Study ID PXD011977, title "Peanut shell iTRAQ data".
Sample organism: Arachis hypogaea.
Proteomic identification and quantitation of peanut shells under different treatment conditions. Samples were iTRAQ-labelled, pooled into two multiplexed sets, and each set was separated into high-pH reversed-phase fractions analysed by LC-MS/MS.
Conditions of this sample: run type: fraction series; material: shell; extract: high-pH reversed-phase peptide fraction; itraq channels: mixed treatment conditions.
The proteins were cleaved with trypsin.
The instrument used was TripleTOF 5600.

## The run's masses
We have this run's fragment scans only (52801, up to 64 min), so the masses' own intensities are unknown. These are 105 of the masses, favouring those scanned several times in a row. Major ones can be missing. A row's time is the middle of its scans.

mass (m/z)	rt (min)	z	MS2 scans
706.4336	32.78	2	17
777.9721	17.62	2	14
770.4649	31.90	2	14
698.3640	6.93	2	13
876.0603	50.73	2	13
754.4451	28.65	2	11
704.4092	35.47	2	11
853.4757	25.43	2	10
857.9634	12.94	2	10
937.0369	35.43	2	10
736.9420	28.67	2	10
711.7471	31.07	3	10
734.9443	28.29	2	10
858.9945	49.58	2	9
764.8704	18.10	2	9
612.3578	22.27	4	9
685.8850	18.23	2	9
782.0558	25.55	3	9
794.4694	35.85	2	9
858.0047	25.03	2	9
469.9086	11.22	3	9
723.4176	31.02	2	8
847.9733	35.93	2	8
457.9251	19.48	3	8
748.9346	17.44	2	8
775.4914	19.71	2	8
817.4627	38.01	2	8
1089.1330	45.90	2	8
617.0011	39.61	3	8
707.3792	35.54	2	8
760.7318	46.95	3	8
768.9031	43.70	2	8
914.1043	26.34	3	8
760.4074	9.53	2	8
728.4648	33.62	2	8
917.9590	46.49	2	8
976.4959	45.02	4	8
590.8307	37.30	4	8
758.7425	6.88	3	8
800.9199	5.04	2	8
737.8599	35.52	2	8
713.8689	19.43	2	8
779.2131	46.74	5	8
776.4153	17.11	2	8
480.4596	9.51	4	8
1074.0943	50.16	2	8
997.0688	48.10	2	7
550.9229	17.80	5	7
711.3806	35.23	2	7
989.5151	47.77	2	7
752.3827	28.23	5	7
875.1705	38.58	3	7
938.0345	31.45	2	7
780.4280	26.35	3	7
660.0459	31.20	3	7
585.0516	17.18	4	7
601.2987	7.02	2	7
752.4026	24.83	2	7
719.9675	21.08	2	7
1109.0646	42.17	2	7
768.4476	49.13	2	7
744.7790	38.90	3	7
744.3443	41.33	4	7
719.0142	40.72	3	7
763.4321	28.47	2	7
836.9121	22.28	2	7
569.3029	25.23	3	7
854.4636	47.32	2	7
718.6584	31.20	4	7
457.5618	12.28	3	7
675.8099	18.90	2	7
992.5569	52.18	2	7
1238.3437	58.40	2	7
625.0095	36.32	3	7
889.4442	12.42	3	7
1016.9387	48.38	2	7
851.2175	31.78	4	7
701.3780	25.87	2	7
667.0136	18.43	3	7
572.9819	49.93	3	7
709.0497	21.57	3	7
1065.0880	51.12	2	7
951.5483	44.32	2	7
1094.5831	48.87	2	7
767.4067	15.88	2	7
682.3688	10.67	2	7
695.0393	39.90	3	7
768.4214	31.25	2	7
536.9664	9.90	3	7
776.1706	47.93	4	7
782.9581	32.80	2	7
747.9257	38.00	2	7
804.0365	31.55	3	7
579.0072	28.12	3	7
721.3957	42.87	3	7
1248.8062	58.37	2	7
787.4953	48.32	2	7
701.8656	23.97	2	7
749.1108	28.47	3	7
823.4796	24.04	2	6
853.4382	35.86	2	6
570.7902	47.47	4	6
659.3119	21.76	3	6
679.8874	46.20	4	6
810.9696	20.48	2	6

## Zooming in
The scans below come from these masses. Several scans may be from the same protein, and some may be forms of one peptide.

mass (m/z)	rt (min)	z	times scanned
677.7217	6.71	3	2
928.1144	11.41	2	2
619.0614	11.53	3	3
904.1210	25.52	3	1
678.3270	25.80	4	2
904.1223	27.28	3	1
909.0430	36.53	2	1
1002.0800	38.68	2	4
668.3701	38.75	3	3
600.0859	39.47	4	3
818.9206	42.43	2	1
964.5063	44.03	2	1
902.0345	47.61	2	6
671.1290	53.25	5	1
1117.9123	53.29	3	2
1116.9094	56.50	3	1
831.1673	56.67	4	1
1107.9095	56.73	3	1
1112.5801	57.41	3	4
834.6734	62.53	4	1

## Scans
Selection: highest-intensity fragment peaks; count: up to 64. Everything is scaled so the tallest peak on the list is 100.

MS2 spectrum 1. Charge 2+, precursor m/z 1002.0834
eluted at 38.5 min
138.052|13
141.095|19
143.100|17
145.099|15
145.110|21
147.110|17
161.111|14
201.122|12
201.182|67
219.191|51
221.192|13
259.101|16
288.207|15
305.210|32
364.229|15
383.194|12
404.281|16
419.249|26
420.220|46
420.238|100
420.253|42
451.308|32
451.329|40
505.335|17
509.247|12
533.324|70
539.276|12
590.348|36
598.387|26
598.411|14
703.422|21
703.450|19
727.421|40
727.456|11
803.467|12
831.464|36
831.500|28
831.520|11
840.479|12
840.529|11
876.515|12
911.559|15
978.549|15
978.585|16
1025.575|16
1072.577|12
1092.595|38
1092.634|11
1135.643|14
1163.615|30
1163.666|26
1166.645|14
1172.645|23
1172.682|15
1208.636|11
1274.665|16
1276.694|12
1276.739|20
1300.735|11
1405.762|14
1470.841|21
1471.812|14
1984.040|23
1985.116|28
Explained peaks:
598.387 → y(2)
727.421 → y(3)
840.529 → y(4)
911.559 → y(5)
1025.575 → y(6)
1172.645 → y(7)
1300.735 → y(8)
1470.841 → y(10)
420.238 → b(1)
533.324 → b(2)
590.348 → b(3)
703.422 → b(4)
831.500 → b(5)
978.549 → b(6)
1092.595 → b(7)
1163.615 → b(8)
1276.739 → b(9)
1405.762 → b(10)
505.335 → a(2)
1135.643 → a(8)
305.210 → tag ion
Best match: (itraq8)-DIGLQFNAIEFK(itraq8) [very strong, 99%]

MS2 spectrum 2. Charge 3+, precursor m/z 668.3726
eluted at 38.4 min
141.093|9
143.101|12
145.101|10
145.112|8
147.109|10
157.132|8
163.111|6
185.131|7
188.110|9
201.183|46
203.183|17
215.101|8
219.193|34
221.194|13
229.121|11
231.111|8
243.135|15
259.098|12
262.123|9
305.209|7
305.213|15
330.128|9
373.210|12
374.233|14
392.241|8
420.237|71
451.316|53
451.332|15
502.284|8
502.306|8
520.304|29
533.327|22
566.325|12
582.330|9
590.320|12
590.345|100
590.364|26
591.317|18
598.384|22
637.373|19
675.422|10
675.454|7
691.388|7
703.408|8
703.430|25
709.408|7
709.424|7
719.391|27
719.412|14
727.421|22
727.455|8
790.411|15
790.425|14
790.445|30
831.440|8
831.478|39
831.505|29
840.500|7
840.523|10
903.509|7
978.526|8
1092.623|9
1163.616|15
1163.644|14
The same neutral mass as scan 1, in a different charge state and at about the same time. The peaks in common include scan 1's b(1), b(2), b(3), b(4), y(2), y(3) and y(4).
Explained peaks:
451.316 → y(1)
598.384 → y(2)
727.421 → y(3)
840.523 → y(4)
420.237 → b(1)
533.327 → b(2)
590.345 → b(3)
703.430 → b(4)
831.478 → b(5)
1163.644 → b(8)
709.424 → y(3)-H2O
392.241 → a(1)
305.213 → tag ion
Best match: (itraq8)-DIGLQFNAIEFK(itraq8) [very strong, 99%]

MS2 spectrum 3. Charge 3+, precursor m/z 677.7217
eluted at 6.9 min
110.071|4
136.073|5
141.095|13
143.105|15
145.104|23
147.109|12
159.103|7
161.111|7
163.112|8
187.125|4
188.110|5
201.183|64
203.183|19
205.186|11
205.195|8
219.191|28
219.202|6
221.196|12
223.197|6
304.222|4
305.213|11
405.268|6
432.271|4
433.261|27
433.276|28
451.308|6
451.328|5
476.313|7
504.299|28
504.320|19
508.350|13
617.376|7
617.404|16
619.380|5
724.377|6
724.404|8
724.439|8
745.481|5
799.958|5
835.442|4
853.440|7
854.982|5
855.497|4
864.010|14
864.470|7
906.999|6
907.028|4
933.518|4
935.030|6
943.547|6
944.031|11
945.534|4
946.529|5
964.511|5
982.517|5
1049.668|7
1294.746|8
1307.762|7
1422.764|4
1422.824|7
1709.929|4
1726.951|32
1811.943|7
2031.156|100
Explained peaks:
451.308 → y(1)
724.404 → y(4)
853.440 → y(5)
982.517 → y(6)
799.958 → y(9)²⁺
433.276 → b(1)
504.299 → b(2)
617.404 → b(3)
1049.668 → b(4)
1307.762 → b(6)
619.380 → y(3)-H2O
835.442 → y(5)-H2O
405.268 → a(1)
476.313 → a(2)
2031.156 → prec
Best match: (itraq8)-QAIK(itraq8)EESEGK(itraq8) [very strong, 99%]

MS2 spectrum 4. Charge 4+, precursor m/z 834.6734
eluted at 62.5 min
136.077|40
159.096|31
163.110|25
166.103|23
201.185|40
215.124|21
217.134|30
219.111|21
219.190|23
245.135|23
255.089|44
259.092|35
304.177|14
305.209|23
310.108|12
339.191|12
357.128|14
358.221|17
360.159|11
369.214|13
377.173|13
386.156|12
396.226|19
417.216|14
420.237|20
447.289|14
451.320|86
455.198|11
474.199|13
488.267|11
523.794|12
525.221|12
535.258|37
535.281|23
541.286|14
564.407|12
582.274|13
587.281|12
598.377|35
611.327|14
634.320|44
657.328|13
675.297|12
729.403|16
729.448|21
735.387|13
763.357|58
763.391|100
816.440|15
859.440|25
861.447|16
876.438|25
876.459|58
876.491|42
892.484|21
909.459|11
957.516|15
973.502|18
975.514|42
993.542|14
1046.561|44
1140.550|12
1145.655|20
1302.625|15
Explained peaks:
451.320 → y(1)
598.377 → y(2)
892.484 → y(4)
993.542 → y(5)
859.440 → y(11)²⁺
420.237 → b(1)
535.258 → b(2)
763.391 → b(4)
876.459 → b(5)
975.514 → b(6)
1046.561 → b(7)
1145.655 → b(8)
488.267 → y(5)-H2O²⁺
957.516 → b(6)-H2O
474.199 → internal-NDPF
136.077 → immonium Y
305.209 → tag ion
Best match: (itraq8)-DDVELVAVNDPFITTDYMTYMFK(itraq8) [very strong, 99%]

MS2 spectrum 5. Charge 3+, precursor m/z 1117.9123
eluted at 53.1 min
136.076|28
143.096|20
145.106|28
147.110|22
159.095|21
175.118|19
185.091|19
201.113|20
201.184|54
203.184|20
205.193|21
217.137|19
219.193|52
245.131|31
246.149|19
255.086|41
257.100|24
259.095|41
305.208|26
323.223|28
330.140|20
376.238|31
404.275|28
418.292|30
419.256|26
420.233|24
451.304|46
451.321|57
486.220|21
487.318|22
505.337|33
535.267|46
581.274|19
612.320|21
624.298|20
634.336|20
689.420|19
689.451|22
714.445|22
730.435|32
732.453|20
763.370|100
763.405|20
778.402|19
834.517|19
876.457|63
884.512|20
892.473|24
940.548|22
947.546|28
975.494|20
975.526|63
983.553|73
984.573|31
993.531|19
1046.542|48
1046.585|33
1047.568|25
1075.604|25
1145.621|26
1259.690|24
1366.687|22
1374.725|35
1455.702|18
Relative to scan 4, the neutral mass is about 16.05 Da heavier. Recurring here: that scan's b(1), b(2), b(5), b(6), b(7), y(1), y(4) and y(5).
Explained peaks:
451.321 → y(1)
892.473 → y(4)
993.531 → y(5)
420.233 → b(1)
535.267 → b(2)
634.336 → b(3)
763.370 → b(4)
876.457 → b(5)
975.526 → b(6)
1046.585 → b(7)
1145.621 → b(8)
1259.690 → b(9)
1374.725 → b(10)
1455.702 → y(9)-CH4SO
136.076 → immonium Y
Best match: (itraq8)-DDVELVAVNDPFITTDYM(ox)TYMFK(itraq8) [very strong, 98%]

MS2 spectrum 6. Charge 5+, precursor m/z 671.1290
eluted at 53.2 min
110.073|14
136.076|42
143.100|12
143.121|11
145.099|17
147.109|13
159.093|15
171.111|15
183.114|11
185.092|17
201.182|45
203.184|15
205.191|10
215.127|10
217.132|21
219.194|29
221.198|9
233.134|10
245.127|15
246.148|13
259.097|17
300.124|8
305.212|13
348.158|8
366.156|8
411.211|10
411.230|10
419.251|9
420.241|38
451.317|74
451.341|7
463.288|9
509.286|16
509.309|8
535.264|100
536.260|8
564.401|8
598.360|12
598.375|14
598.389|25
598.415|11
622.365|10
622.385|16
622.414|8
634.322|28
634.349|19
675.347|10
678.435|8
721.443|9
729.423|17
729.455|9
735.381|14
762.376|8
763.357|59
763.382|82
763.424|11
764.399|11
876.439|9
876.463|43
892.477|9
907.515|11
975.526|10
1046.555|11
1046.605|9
Same neutral mass as scan 5, in a different charge state and at about the same time. Recurring here: that scan's b(1), b(2), b(3), b(4), b(5), b(6), y(1) and y(4).
Explained peaks:
451.317 → y(1)
598.389 → y(2)
729.423 → y(3)
892.477 → y(4)
420.241 → b(1)
535.264 → b(2)
634.322 → b(3)
763.382 → b(4)
876.463 → b(5)
975.526 → b(6)
1046.555 → b(7)
735.381 → a(4)
171.111 → internal-VA
217.132 → internal-PF-CO
245.127 → internal-PF
136.076 → immonium Y
305.212 → tag ion
Best match: (itraq8)-DDVELVAVNDPFITTDYM(ox)TYMFK(itraq8) [very strong, 98%]

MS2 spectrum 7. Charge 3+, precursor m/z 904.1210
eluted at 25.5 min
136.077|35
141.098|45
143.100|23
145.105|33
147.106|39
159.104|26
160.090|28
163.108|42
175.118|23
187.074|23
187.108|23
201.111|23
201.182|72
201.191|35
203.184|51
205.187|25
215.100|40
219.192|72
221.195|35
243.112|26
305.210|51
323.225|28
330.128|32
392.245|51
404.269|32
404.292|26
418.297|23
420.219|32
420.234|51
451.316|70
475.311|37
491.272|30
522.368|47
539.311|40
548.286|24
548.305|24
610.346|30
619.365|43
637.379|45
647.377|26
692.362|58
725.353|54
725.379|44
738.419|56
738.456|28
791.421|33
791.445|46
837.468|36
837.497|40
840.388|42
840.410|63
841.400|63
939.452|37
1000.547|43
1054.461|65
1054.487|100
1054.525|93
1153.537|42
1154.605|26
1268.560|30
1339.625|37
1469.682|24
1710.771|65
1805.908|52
Explained peaks:
451.316 → y(1)
637.379 → y(3)
738.419 → y(4)
837.497 → y(5)
1000.547 → y(6)
392.245 → b(1)
539.311 → b(2)
610.346 → b(3)
725.379 → b(4)
840.410 → b(5)
1054.487 → b(7)
1339.625 → b(10)
1710.771 → b(14)
619.365 → y(3)-H2O
330.128 → internal-DDV
136.077 → immonium Y
305.210 → tag ion
Best match: (itraq8)-SFADDVDVDAEGNAYVTDAK(itraq8) [very strong, 99%]

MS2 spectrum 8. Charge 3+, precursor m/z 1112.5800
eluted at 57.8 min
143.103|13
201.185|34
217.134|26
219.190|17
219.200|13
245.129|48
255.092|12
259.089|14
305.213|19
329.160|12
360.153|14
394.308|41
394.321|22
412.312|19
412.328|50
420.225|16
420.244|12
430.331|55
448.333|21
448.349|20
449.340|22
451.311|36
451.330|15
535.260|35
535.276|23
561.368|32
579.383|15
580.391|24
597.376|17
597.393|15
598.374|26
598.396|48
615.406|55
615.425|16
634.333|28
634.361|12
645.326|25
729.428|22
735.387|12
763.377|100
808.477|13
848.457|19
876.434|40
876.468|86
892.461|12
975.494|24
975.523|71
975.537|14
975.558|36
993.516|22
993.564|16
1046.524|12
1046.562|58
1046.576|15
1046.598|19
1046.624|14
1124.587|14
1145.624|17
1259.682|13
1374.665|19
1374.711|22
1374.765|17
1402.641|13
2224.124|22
Same neutral mass as scan 4, at another charge, but 5 min earlier. The peaks in common include scan 4's b(1), b(2), b(4), b(5), b(6), b(7) and y(1).
Explained peaks:
451.311 → y(1)
598.396 → y(2)
729.428 → y(3)
1124.587 → y(6)
1402.641 → y(8)
420.244 → b(1)
535.260 → b(2)
634.333 → b(3)
763.377 → b(4)
876.468 → b(5)
975.523 → b(6)
1046.562 → b(7)
1145.624 → b(8)
1259.682 → b(9)
1374.711 → b(10)
735.387 → a(4)
360.153 → internal-DPF
305.213 → tag ion
Best match: (itraq8)-DDVELVAVNDPFITTDYMTYMFK(itraq8) [very strong, 99%]

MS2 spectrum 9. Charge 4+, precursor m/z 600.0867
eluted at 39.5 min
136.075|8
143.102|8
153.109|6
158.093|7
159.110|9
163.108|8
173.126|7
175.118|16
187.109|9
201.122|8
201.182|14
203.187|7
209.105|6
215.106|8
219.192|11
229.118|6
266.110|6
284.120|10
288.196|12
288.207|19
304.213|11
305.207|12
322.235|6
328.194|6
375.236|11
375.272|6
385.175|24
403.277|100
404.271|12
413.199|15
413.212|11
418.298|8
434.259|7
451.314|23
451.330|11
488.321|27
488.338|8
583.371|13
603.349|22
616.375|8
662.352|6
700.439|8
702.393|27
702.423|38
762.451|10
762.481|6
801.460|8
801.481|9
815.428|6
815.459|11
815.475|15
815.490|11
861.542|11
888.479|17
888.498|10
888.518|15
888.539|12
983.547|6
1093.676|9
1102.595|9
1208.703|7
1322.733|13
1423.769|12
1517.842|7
Explained peaks:
175.118 → y(1)
375.236 → y(3)
488.321 → y(4)
603.349 → y(5)
702.423 → y(6)
801.481 → y(7)
888.518 → y(8)
1102.595 → y(10)
158.093 → y(1)-NH3
Best match: (itraq8)-GM(ox)SFRVPTVDVSVVDLTVR [strong, 90%]

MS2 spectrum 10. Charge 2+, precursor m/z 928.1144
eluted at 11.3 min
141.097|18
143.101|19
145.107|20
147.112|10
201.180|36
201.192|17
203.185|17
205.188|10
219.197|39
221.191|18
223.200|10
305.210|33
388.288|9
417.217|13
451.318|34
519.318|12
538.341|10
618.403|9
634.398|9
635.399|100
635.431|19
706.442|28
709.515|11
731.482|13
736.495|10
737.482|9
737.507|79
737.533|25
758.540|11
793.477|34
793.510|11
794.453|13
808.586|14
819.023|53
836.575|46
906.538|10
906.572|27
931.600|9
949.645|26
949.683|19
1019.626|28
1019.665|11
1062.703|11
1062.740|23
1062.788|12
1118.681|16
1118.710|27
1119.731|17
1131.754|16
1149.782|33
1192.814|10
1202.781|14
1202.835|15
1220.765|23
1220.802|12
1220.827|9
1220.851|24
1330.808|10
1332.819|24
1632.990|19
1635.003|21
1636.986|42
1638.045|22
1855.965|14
Explained peaks:
451.318 → y(1)
538.341 → y(2)
635.399 → y(3)
706.442 → y(4)
793.477 → y(5)
906.572 → y(6)
1019.626 → y(7)
1118.710 → y(8)
737.507 → b(1)
836.575 → b(2)
949.683 → b(3)
1062.740 → b(4)
1149.782 → b(5)
1220.827 → b(6)
1131.754 → b(5)-H2O
709.515 → a(1)
808.586 → a(2)
Best match: (itraq8)-K(itraq8)VIISAPSK(itraq8) [very strong, 99%]

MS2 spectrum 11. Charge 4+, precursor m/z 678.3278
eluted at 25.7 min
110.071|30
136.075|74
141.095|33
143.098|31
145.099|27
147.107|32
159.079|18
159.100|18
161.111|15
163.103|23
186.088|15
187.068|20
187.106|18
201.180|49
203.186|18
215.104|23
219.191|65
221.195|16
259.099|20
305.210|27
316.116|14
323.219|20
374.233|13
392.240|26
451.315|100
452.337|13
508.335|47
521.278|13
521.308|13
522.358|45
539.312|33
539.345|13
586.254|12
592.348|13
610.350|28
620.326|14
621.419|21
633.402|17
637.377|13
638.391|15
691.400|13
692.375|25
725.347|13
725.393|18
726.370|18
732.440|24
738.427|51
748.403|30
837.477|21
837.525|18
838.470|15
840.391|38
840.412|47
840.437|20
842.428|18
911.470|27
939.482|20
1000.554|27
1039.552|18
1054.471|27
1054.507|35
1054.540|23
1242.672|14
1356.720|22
The same neutral mass as scan 7, in a different charge state and at about the same time. Recurring here: that scan's b(2), b(3), b(5), b(7), y(1), y(3), y(4) and y(6).
Explained peaks:
451.315 → y(1)
522.358 → y(2)
637.377 → y(3)
738.427 → y(4)
1000.554 → y(6)
1242.672 → y(9)
392.240 → b(1)
539.312 → b(2)
610.350 → b(3)
840.412 → b(5)
939.482 → b(6)
1054.507 → b(7)
521.308 → b(2)-H2O
592.348 → b(3)-H2O
136.075 → immonium Y
305.210 → tag ion
Best match: (itraq8)-SFADDVDVDAEGNAYVTDAK(itraq8) [very strong, 99%]

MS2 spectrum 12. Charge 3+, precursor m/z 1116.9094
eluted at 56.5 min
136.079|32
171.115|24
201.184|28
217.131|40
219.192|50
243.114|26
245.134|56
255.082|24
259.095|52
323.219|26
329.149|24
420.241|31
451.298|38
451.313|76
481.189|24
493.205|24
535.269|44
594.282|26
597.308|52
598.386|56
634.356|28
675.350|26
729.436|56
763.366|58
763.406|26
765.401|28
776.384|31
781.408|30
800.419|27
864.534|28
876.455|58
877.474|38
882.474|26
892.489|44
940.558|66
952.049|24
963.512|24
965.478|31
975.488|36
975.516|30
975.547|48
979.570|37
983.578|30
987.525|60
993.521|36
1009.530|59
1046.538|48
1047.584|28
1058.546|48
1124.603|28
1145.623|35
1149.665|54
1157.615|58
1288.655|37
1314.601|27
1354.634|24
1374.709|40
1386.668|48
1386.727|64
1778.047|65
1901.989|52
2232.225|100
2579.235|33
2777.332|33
Explained peaks:
451.313 → y(1)
598.386 → y(2)
729.436 → y(3)
892.489 → y(4)
993.521 → y(5)
420.241 → b(1)
535.269 → b(2)
763.366 → b(4)
876.455 → b(5)
975.516 → b(6)
1145.623 → b(8)
1374.709 → b(10)
Best match: (itraq8)-DDVELVAVNDPFINTDYMTYMFK(itraq8) [very strong, 99%]

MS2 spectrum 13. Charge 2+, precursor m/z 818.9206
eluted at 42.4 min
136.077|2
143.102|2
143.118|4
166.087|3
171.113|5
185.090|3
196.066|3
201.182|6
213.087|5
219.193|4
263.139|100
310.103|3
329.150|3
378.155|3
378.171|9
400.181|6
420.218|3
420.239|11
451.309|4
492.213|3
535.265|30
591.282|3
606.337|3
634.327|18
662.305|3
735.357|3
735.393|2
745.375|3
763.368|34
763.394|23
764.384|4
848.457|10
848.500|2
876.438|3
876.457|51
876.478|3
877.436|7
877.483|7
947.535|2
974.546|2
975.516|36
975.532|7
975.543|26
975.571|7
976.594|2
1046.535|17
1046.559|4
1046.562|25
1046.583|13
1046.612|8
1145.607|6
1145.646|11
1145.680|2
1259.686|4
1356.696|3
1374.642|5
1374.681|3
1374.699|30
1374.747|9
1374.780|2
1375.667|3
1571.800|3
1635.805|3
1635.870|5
Compared with scan 4, the neutral mass is about 1698.84 Da lighter. The peaks in common include that scan's b(1), b(2), b(5), b(6), b(7) and b(8).
Explained peaks:
166.087 → y(1)
263.139 → y(2)
378.171 → y(3)
492.213 → y(4)
591.282 → y(5)
662.305 → y(6)
420.239 → b(1)
535.265 → b(2)
634.327 → b(3)
763.368 → b(4)
876.457 → b(5)
975.532 → b(6)
1046.562 → b(7)
1145.646 → b(8)
1259.686 → b(9)
1374.699 → b(10)
745.375 → b(4)-H2O
1356.696 → b(10)-H2O
606.337 → a(3)
947.535 → a(6)
143.118 → internal-VA-CO
171.113 → internal-VA
185.090 → internal-DP-CO
213.087 → internal-DP
400.181 → internal-AVND
Best match: (itraq8)-DDVELVAVNDPF [very strong, 99%]

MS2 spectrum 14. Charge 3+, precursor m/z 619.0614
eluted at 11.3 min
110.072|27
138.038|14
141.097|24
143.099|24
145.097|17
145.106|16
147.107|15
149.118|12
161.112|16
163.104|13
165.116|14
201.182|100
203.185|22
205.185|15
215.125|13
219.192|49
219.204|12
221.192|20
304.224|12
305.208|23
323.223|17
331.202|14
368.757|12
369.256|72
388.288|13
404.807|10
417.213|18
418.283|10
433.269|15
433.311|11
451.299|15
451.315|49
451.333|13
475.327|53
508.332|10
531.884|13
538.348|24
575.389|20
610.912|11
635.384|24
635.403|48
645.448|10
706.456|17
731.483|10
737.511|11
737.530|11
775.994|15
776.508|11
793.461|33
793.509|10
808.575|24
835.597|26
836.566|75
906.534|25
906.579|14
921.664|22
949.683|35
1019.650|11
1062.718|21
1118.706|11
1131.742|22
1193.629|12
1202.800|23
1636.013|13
The same neutral mass as scan 10, in a different charge state and at about the same time. Recurring here: scan 10's b(1), b(2), b(3), y(1), y(2), y(3), y(5) and y(8).
Explained peaks:
451.315 → y(1)
538.348 → y(2)
635.403 → y(3)
793.461 → y(5)
1019.650 → y(7)
1118.706 → y(8)
737.511 → b(1)
369.256 → b(1)²⁺
836.566 → b(2)
949.683 → b(3)
475.327 → b(3)²⁺
531.884 → b(4)²⁺
575.389 → b(5)²⁺
610.912 → b(6)²⁺
1202.800 → b(6)-H2O
808.575 → a(2)
921.664 → a(3)
Best match: (itraq8)-K(itraq8)VIISAPSK(itraq8) [very strong, 99%]

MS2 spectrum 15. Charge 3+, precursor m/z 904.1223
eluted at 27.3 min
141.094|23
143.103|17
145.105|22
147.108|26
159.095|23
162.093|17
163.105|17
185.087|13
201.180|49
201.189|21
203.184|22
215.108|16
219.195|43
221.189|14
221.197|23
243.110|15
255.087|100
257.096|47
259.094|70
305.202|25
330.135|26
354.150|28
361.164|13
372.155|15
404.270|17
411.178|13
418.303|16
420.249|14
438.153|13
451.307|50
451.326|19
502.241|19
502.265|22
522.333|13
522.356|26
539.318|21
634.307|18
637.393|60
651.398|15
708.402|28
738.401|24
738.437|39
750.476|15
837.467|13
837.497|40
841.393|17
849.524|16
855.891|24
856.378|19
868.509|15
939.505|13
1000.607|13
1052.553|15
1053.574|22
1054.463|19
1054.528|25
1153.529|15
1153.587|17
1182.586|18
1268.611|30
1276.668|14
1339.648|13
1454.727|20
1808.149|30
Same precursor as scan 7, but 2 min later. The peaks in common include that scan's b(2), b(10), y(1), y(3) and y(5).
Explained peaks:
451.326 → y(1)
522.356 → y(2)
637.393 → y(3)
738.437 → y(4)
837.497 → y(5)
539.318 → b(2)
1054.528 → b(7)
1153.587 → b(8)
1268.611 → b(9)
1339.648 → b(10)
Best match: (itraq8)-SFADDVDVDAEGNAYVTDAK(itraq8) [strong, 90%]

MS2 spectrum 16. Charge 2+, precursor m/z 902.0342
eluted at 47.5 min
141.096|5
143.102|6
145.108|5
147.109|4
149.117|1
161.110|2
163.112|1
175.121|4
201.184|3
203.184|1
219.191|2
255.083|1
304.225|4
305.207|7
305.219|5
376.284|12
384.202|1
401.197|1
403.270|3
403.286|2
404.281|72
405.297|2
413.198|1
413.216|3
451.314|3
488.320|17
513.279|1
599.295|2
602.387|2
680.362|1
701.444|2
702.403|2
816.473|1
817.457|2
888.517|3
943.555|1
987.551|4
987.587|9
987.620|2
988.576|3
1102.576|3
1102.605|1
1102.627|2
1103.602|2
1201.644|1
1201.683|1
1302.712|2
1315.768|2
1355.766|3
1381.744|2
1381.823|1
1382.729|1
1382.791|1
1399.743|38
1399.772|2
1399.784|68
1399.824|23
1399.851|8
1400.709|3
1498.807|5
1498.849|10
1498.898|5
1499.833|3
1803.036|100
Against scan 9, the neutral mass is about 594.26 Da lighter. Shared peaks include scan 9's y(1), y(4), y(8) and y(10).
Explained peaks:
175.121 → y(1)
488.320 → y(4)
702.403 → y(6)
888.517 → y(8)
987.587 → y(9)
1102.605 → y(10)
1201.683 → y(11)
1302.712 → y(12)
1399.784 → y(13)
404.281 → b(1)
602.387 → b(3)
701.444 → b(4)
816.473 → b(5)
1381.744 → y(13)-H2O
1382.729 → y(13)-NH3
376.284 → a(1)
Best match: (itraq8)-VPTVDVSVVDLTVR [very strong, 99%]

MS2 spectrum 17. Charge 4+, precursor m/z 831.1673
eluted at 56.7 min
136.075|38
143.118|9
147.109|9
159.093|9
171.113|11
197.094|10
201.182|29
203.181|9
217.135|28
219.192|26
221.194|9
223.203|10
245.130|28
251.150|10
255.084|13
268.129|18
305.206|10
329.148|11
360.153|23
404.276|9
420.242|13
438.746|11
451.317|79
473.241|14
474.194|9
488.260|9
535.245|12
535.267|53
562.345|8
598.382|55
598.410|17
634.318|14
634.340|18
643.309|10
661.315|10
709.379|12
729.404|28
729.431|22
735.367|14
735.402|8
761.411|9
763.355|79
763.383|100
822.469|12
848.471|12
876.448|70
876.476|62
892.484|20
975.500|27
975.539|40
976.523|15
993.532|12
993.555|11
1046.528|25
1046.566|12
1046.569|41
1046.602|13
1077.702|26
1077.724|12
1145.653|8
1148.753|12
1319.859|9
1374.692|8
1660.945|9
Compared with scan 13, the neutral mass is about 1684.81 Da heavier. The peaks in common include scan 13's b(2), b(3), b(4), b(5), b(6), b(7), b(8) and b(10).
Explained peaks:
451.317 → y(1)
598.382 → y(2)
729.431 → y(3)
892.484 → y(4)
993.532 → y(5)
420.242 → b(1)
535.267 → b(2)
634.340 → b(3)
763.383 → b(4)
876.448 → b(5)
975.539 → b(6)
1046.566 → b(7)
1145.653 → b(8)
1374.692 → b(10)
976.523 → y(5)-NH3
488.260 → y(5)-H2O²⁺
848.471 → a(5)
143.118 → internal-VA-CO
171.113 → internal-VA
217.135 → internal-PF-CO
245.130 → internal-PF
329.148 → internal-VND
360.153 → internal-DPF
473.241 → internal-DPFI
661.315 → internal-PFISTD
136.075 → immonium Y
Best match: (itraq8)-DDVELVAVNDPFISTDYMTYMFK(itraq8) [very strong, 99%]

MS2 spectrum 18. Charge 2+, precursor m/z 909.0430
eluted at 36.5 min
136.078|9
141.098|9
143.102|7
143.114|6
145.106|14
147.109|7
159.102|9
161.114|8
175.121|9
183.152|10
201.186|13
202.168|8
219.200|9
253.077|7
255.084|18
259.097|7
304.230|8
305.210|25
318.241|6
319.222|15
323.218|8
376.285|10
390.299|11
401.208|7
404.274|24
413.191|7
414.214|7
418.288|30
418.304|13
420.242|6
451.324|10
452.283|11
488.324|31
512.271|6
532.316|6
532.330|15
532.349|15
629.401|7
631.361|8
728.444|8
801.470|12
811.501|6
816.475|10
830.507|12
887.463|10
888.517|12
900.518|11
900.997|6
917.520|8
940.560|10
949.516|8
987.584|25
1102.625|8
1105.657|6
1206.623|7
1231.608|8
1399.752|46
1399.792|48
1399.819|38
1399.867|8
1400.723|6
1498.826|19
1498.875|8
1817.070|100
Explained peaks:
175.121 → y(1)
488.324 → y(4)
801.470 → y(7)
888.517 → y(8)
987.584 → y(9)
1102.625 → y(10)
404.274 → b(1)
830.507 → b(5)
376.285 → a(1)
900.518 → prec-NH3²⁺
1817.070 → prec
Best match: (itraq8)-VPTIDVSVVDLTVR [very strong, 99%]

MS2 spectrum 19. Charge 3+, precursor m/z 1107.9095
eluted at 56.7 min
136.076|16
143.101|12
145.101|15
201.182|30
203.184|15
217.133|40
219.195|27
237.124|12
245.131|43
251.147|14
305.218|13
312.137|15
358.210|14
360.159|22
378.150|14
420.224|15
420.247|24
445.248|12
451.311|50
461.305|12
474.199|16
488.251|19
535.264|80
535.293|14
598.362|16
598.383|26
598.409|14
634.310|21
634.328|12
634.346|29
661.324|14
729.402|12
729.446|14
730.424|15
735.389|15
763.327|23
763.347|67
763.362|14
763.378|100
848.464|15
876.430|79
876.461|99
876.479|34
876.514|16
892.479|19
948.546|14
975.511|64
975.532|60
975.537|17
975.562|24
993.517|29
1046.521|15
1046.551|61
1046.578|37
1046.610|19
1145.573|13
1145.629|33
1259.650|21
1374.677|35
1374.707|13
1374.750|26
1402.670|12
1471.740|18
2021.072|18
Same neutral mass as scan 17, at another charge and at about the same time. Recurring here: scan 17's b(5), b(6), b(7), b(8), b(10), y(1), y(2) and y(4).
Explained peaks:
451.311 → y(1)
598.383 → y(2)
892.479 → y(4)
1402.670 → y(8)
420.247 → b(1)
535.264 → b(2)
634.328 → b(3)
763.378 → b(4)
876.461 → b(5)
975.532 → b(6)
1046.578 → b(7)
1145.629 → b(8)
1374.707 → b(10)
1471.740 → b(11)
848.464 → a(5)
358.210 → internal-PFI
474.199 → internal-NDPF
136.076 → immonium Y
Best match: (itraq8)-DDVELVAVNDPFISTDYMTYMFK(itraq8) [very strong, 99%]

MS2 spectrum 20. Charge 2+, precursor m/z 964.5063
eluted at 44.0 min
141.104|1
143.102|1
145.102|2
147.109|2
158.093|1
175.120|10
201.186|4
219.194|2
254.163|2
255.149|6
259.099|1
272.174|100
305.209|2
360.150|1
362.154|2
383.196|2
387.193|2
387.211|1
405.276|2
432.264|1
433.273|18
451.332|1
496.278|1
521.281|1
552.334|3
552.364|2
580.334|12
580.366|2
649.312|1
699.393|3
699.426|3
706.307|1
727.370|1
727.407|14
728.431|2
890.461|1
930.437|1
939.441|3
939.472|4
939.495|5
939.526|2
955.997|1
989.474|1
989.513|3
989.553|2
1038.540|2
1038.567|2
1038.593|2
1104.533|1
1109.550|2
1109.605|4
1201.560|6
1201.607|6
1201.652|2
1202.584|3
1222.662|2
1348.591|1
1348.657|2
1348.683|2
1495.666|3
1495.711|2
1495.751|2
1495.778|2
Explained peaks:
175.120 → y(1)
272.174 → y(2)
387.193 → y(3)
706.307 → y(6)
989.513 → y(9)
1104.533 → y(10)
1201.607 → y(11)
1348.657 → y(12)
1495.711 → y(13)
433.273 → b(1)
580.334 → b(2)
727.407 → b(3)
939.495 → b(5)
1038.567 → b(6)
1109.605 → b(7)
1222.662 → b(8)
158.093 → y(1)-NH3
254.163 → y(2)-H2O
255.149 → y(2)-NH3
405.276 → a(1)
699.426 → a(3)
955.997 → prec-NH3²⁺
383.196 → internal-PDVA
496.278 → internal-PDVAI
Best match: (itraq8)-QFFPDVAIGFDDPR [very strong, 99%]

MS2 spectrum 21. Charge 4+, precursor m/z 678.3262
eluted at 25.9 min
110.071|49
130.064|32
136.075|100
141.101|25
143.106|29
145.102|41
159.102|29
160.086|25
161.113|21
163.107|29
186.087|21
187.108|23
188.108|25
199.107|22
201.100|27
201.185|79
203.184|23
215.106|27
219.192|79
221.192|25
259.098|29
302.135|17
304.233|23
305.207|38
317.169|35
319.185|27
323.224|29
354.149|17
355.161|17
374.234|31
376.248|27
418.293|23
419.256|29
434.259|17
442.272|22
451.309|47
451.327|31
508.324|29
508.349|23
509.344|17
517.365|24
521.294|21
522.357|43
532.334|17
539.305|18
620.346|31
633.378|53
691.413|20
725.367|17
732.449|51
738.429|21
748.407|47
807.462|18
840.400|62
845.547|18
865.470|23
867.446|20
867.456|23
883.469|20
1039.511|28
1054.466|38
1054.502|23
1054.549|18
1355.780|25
The same precursor as scan 11 and at about the same time. Shared peaks include scan 11's b(2), b(5), b(7), y(2) and y(4).
Explained peaks:
451.327 → y(1)
522.357 → y(2)
738.429 → y(4)
419.256 → y(5)²⁺
539.305 → b(2)
725.367 → b(4)
840.400 → b(5)
1054.502 → b(7)
620.346 → y(3)-NH3
521.294 → b(2)-H2O
136.075 → immonium Y
Best match: (itraq8)-SFADDVDVDAEGNAYVTDAK(itraq8) [strong, 90%]

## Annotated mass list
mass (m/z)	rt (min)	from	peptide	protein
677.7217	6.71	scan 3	(itraq8)-QAIK(itraq8)EESEGK(itraq8)	Glyceraldehyde-3-phosphate dehydrogenase (A0A444XWG6)
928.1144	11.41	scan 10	(itraq8)-K(itraq8)VIISAPSK(itraq8)	Glyceraldehyde-3-phosphate dehydrogenase (A0A444XWG6)
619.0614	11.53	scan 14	(itraq8)-K(itraq8)VIISAPSK(itraq8)	Glyceraldehyde-3-phosphate dehydrogenase (A0A444XWG6)
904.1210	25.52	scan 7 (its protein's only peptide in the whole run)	(itraq8)-SFADDVDVDAEGNAYVTDAK(itraq8)	SMP-30/Gluconolactonase/LRE-like region domain-containing protein (A0A444XHY4) (rests on one peptide)
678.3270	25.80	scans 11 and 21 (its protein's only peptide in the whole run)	(itraq8)-SFADDVDVDAEGNAYVTDAK(itraq8)	SMP-30/Gluconolactonase/LRE-like region domain-containing protein (A0A444XHY4) (rests on one peptide)
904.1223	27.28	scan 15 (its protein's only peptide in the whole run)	(itraq8)-SFADDVDVDAEGNAYVTDAK(itraq8)	SMP-30/Gluconolactonase/LRE-like region domain-containing protein (A0A444XHY4) (rests on one peptide)
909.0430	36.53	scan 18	(itraq8)-VPTIDVSVVDLTVR	a variant or close relative of Glyceraldehyde-3-phosphate dehydrogenase (A0A444XWG6)
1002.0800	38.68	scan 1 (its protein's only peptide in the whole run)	(itraq8)-DIGLQFNAIEFK(itraq8)	TF-B3 domain-containing protein (A0A445E3T7) (rests on one peptide)
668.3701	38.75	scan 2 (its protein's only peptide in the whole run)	(itraq8)-DIGLQFNAIEFK(itraq8)	TF-B3 domain-containing protein (A0A445E3T7) (rests on one peptide)
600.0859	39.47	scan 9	(itraq8)-GM(ox)SFRVPTVDVSVVDLTVR	a variant or close relative of Glyceraldehyde-3-phosphate dehydrogenase (A0A444XWG6)
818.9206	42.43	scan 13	(itraq8)-DDVELVAVNDPF	Glyceraldehyde-3-phosphate dehydrogenase (A0A444XWG6)
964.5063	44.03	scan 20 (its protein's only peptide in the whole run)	(itraq8)-QFFPDVAIGFDDPR	spermidine synthase (A0A445DPG6) (rests on one peptide)
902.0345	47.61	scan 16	(itraq8)-VPTVDVSVVDLTVR	Glyceraldehyde-3-phosphate dehydrogenase (A0A444XWG6)
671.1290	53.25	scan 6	(itraq8)-DDVELVAVNDPFITTDYM(ox)TYMFK(itraq8)	Glyceraldehyde-3-phosphate dehydrogenase (A0A444XWG6)
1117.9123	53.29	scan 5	(itraq8)-DDVELVAVNDPFITTDYM(ox)TYMFK(itraq8)	Glyceraldehyde-3-phosphate dehydrogenase (A0A444XWG6)
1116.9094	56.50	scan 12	(itraq8)-DDVELVAVNDPFINTDYMTYMFK(itraq8)	a variant or close relative of Glyceraldehyde-3-phosphate dehydrogenase (A0A444XWG6)
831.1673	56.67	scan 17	(itraq8)-DDVELVAVNDPFISTDYMTYMFK(itraq8)	a variant or close relative of Glyceraldehyde-3-phosphate dehydrogenase (A0A444XWG6)
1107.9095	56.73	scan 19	(itraq8)-DDVELVAVNDPFISTDYMTYMFK(itraq8)	a variant or close relative of Glyceraldehyde-3-phosphate dehydrogenase (A0A444XWG6)
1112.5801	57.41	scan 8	(itraq8)-DDVELVAVNDPFITTDYMTYMFK(itraq8)	Glyceraldehyde-3-phosphate dehydrogenase (A0A444XWG6)
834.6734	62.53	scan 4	(itraq8)-DDVELVAVNDPFITTDYMTYMFK(itraq8)	Glyceraldehyde-3-phosphate dehydrogenase (A0A444XWG6)

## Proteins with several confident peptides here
- Scans 3, 4, 5, 6, 8, 9, 10, 12, 13, 14, 16, 17, 18 and 19: 9 peptides of Glyceraldehyde-3-phosphate dehydrogenase (Ahy_B08g088981, A0A444XWG6) or of its close relatives.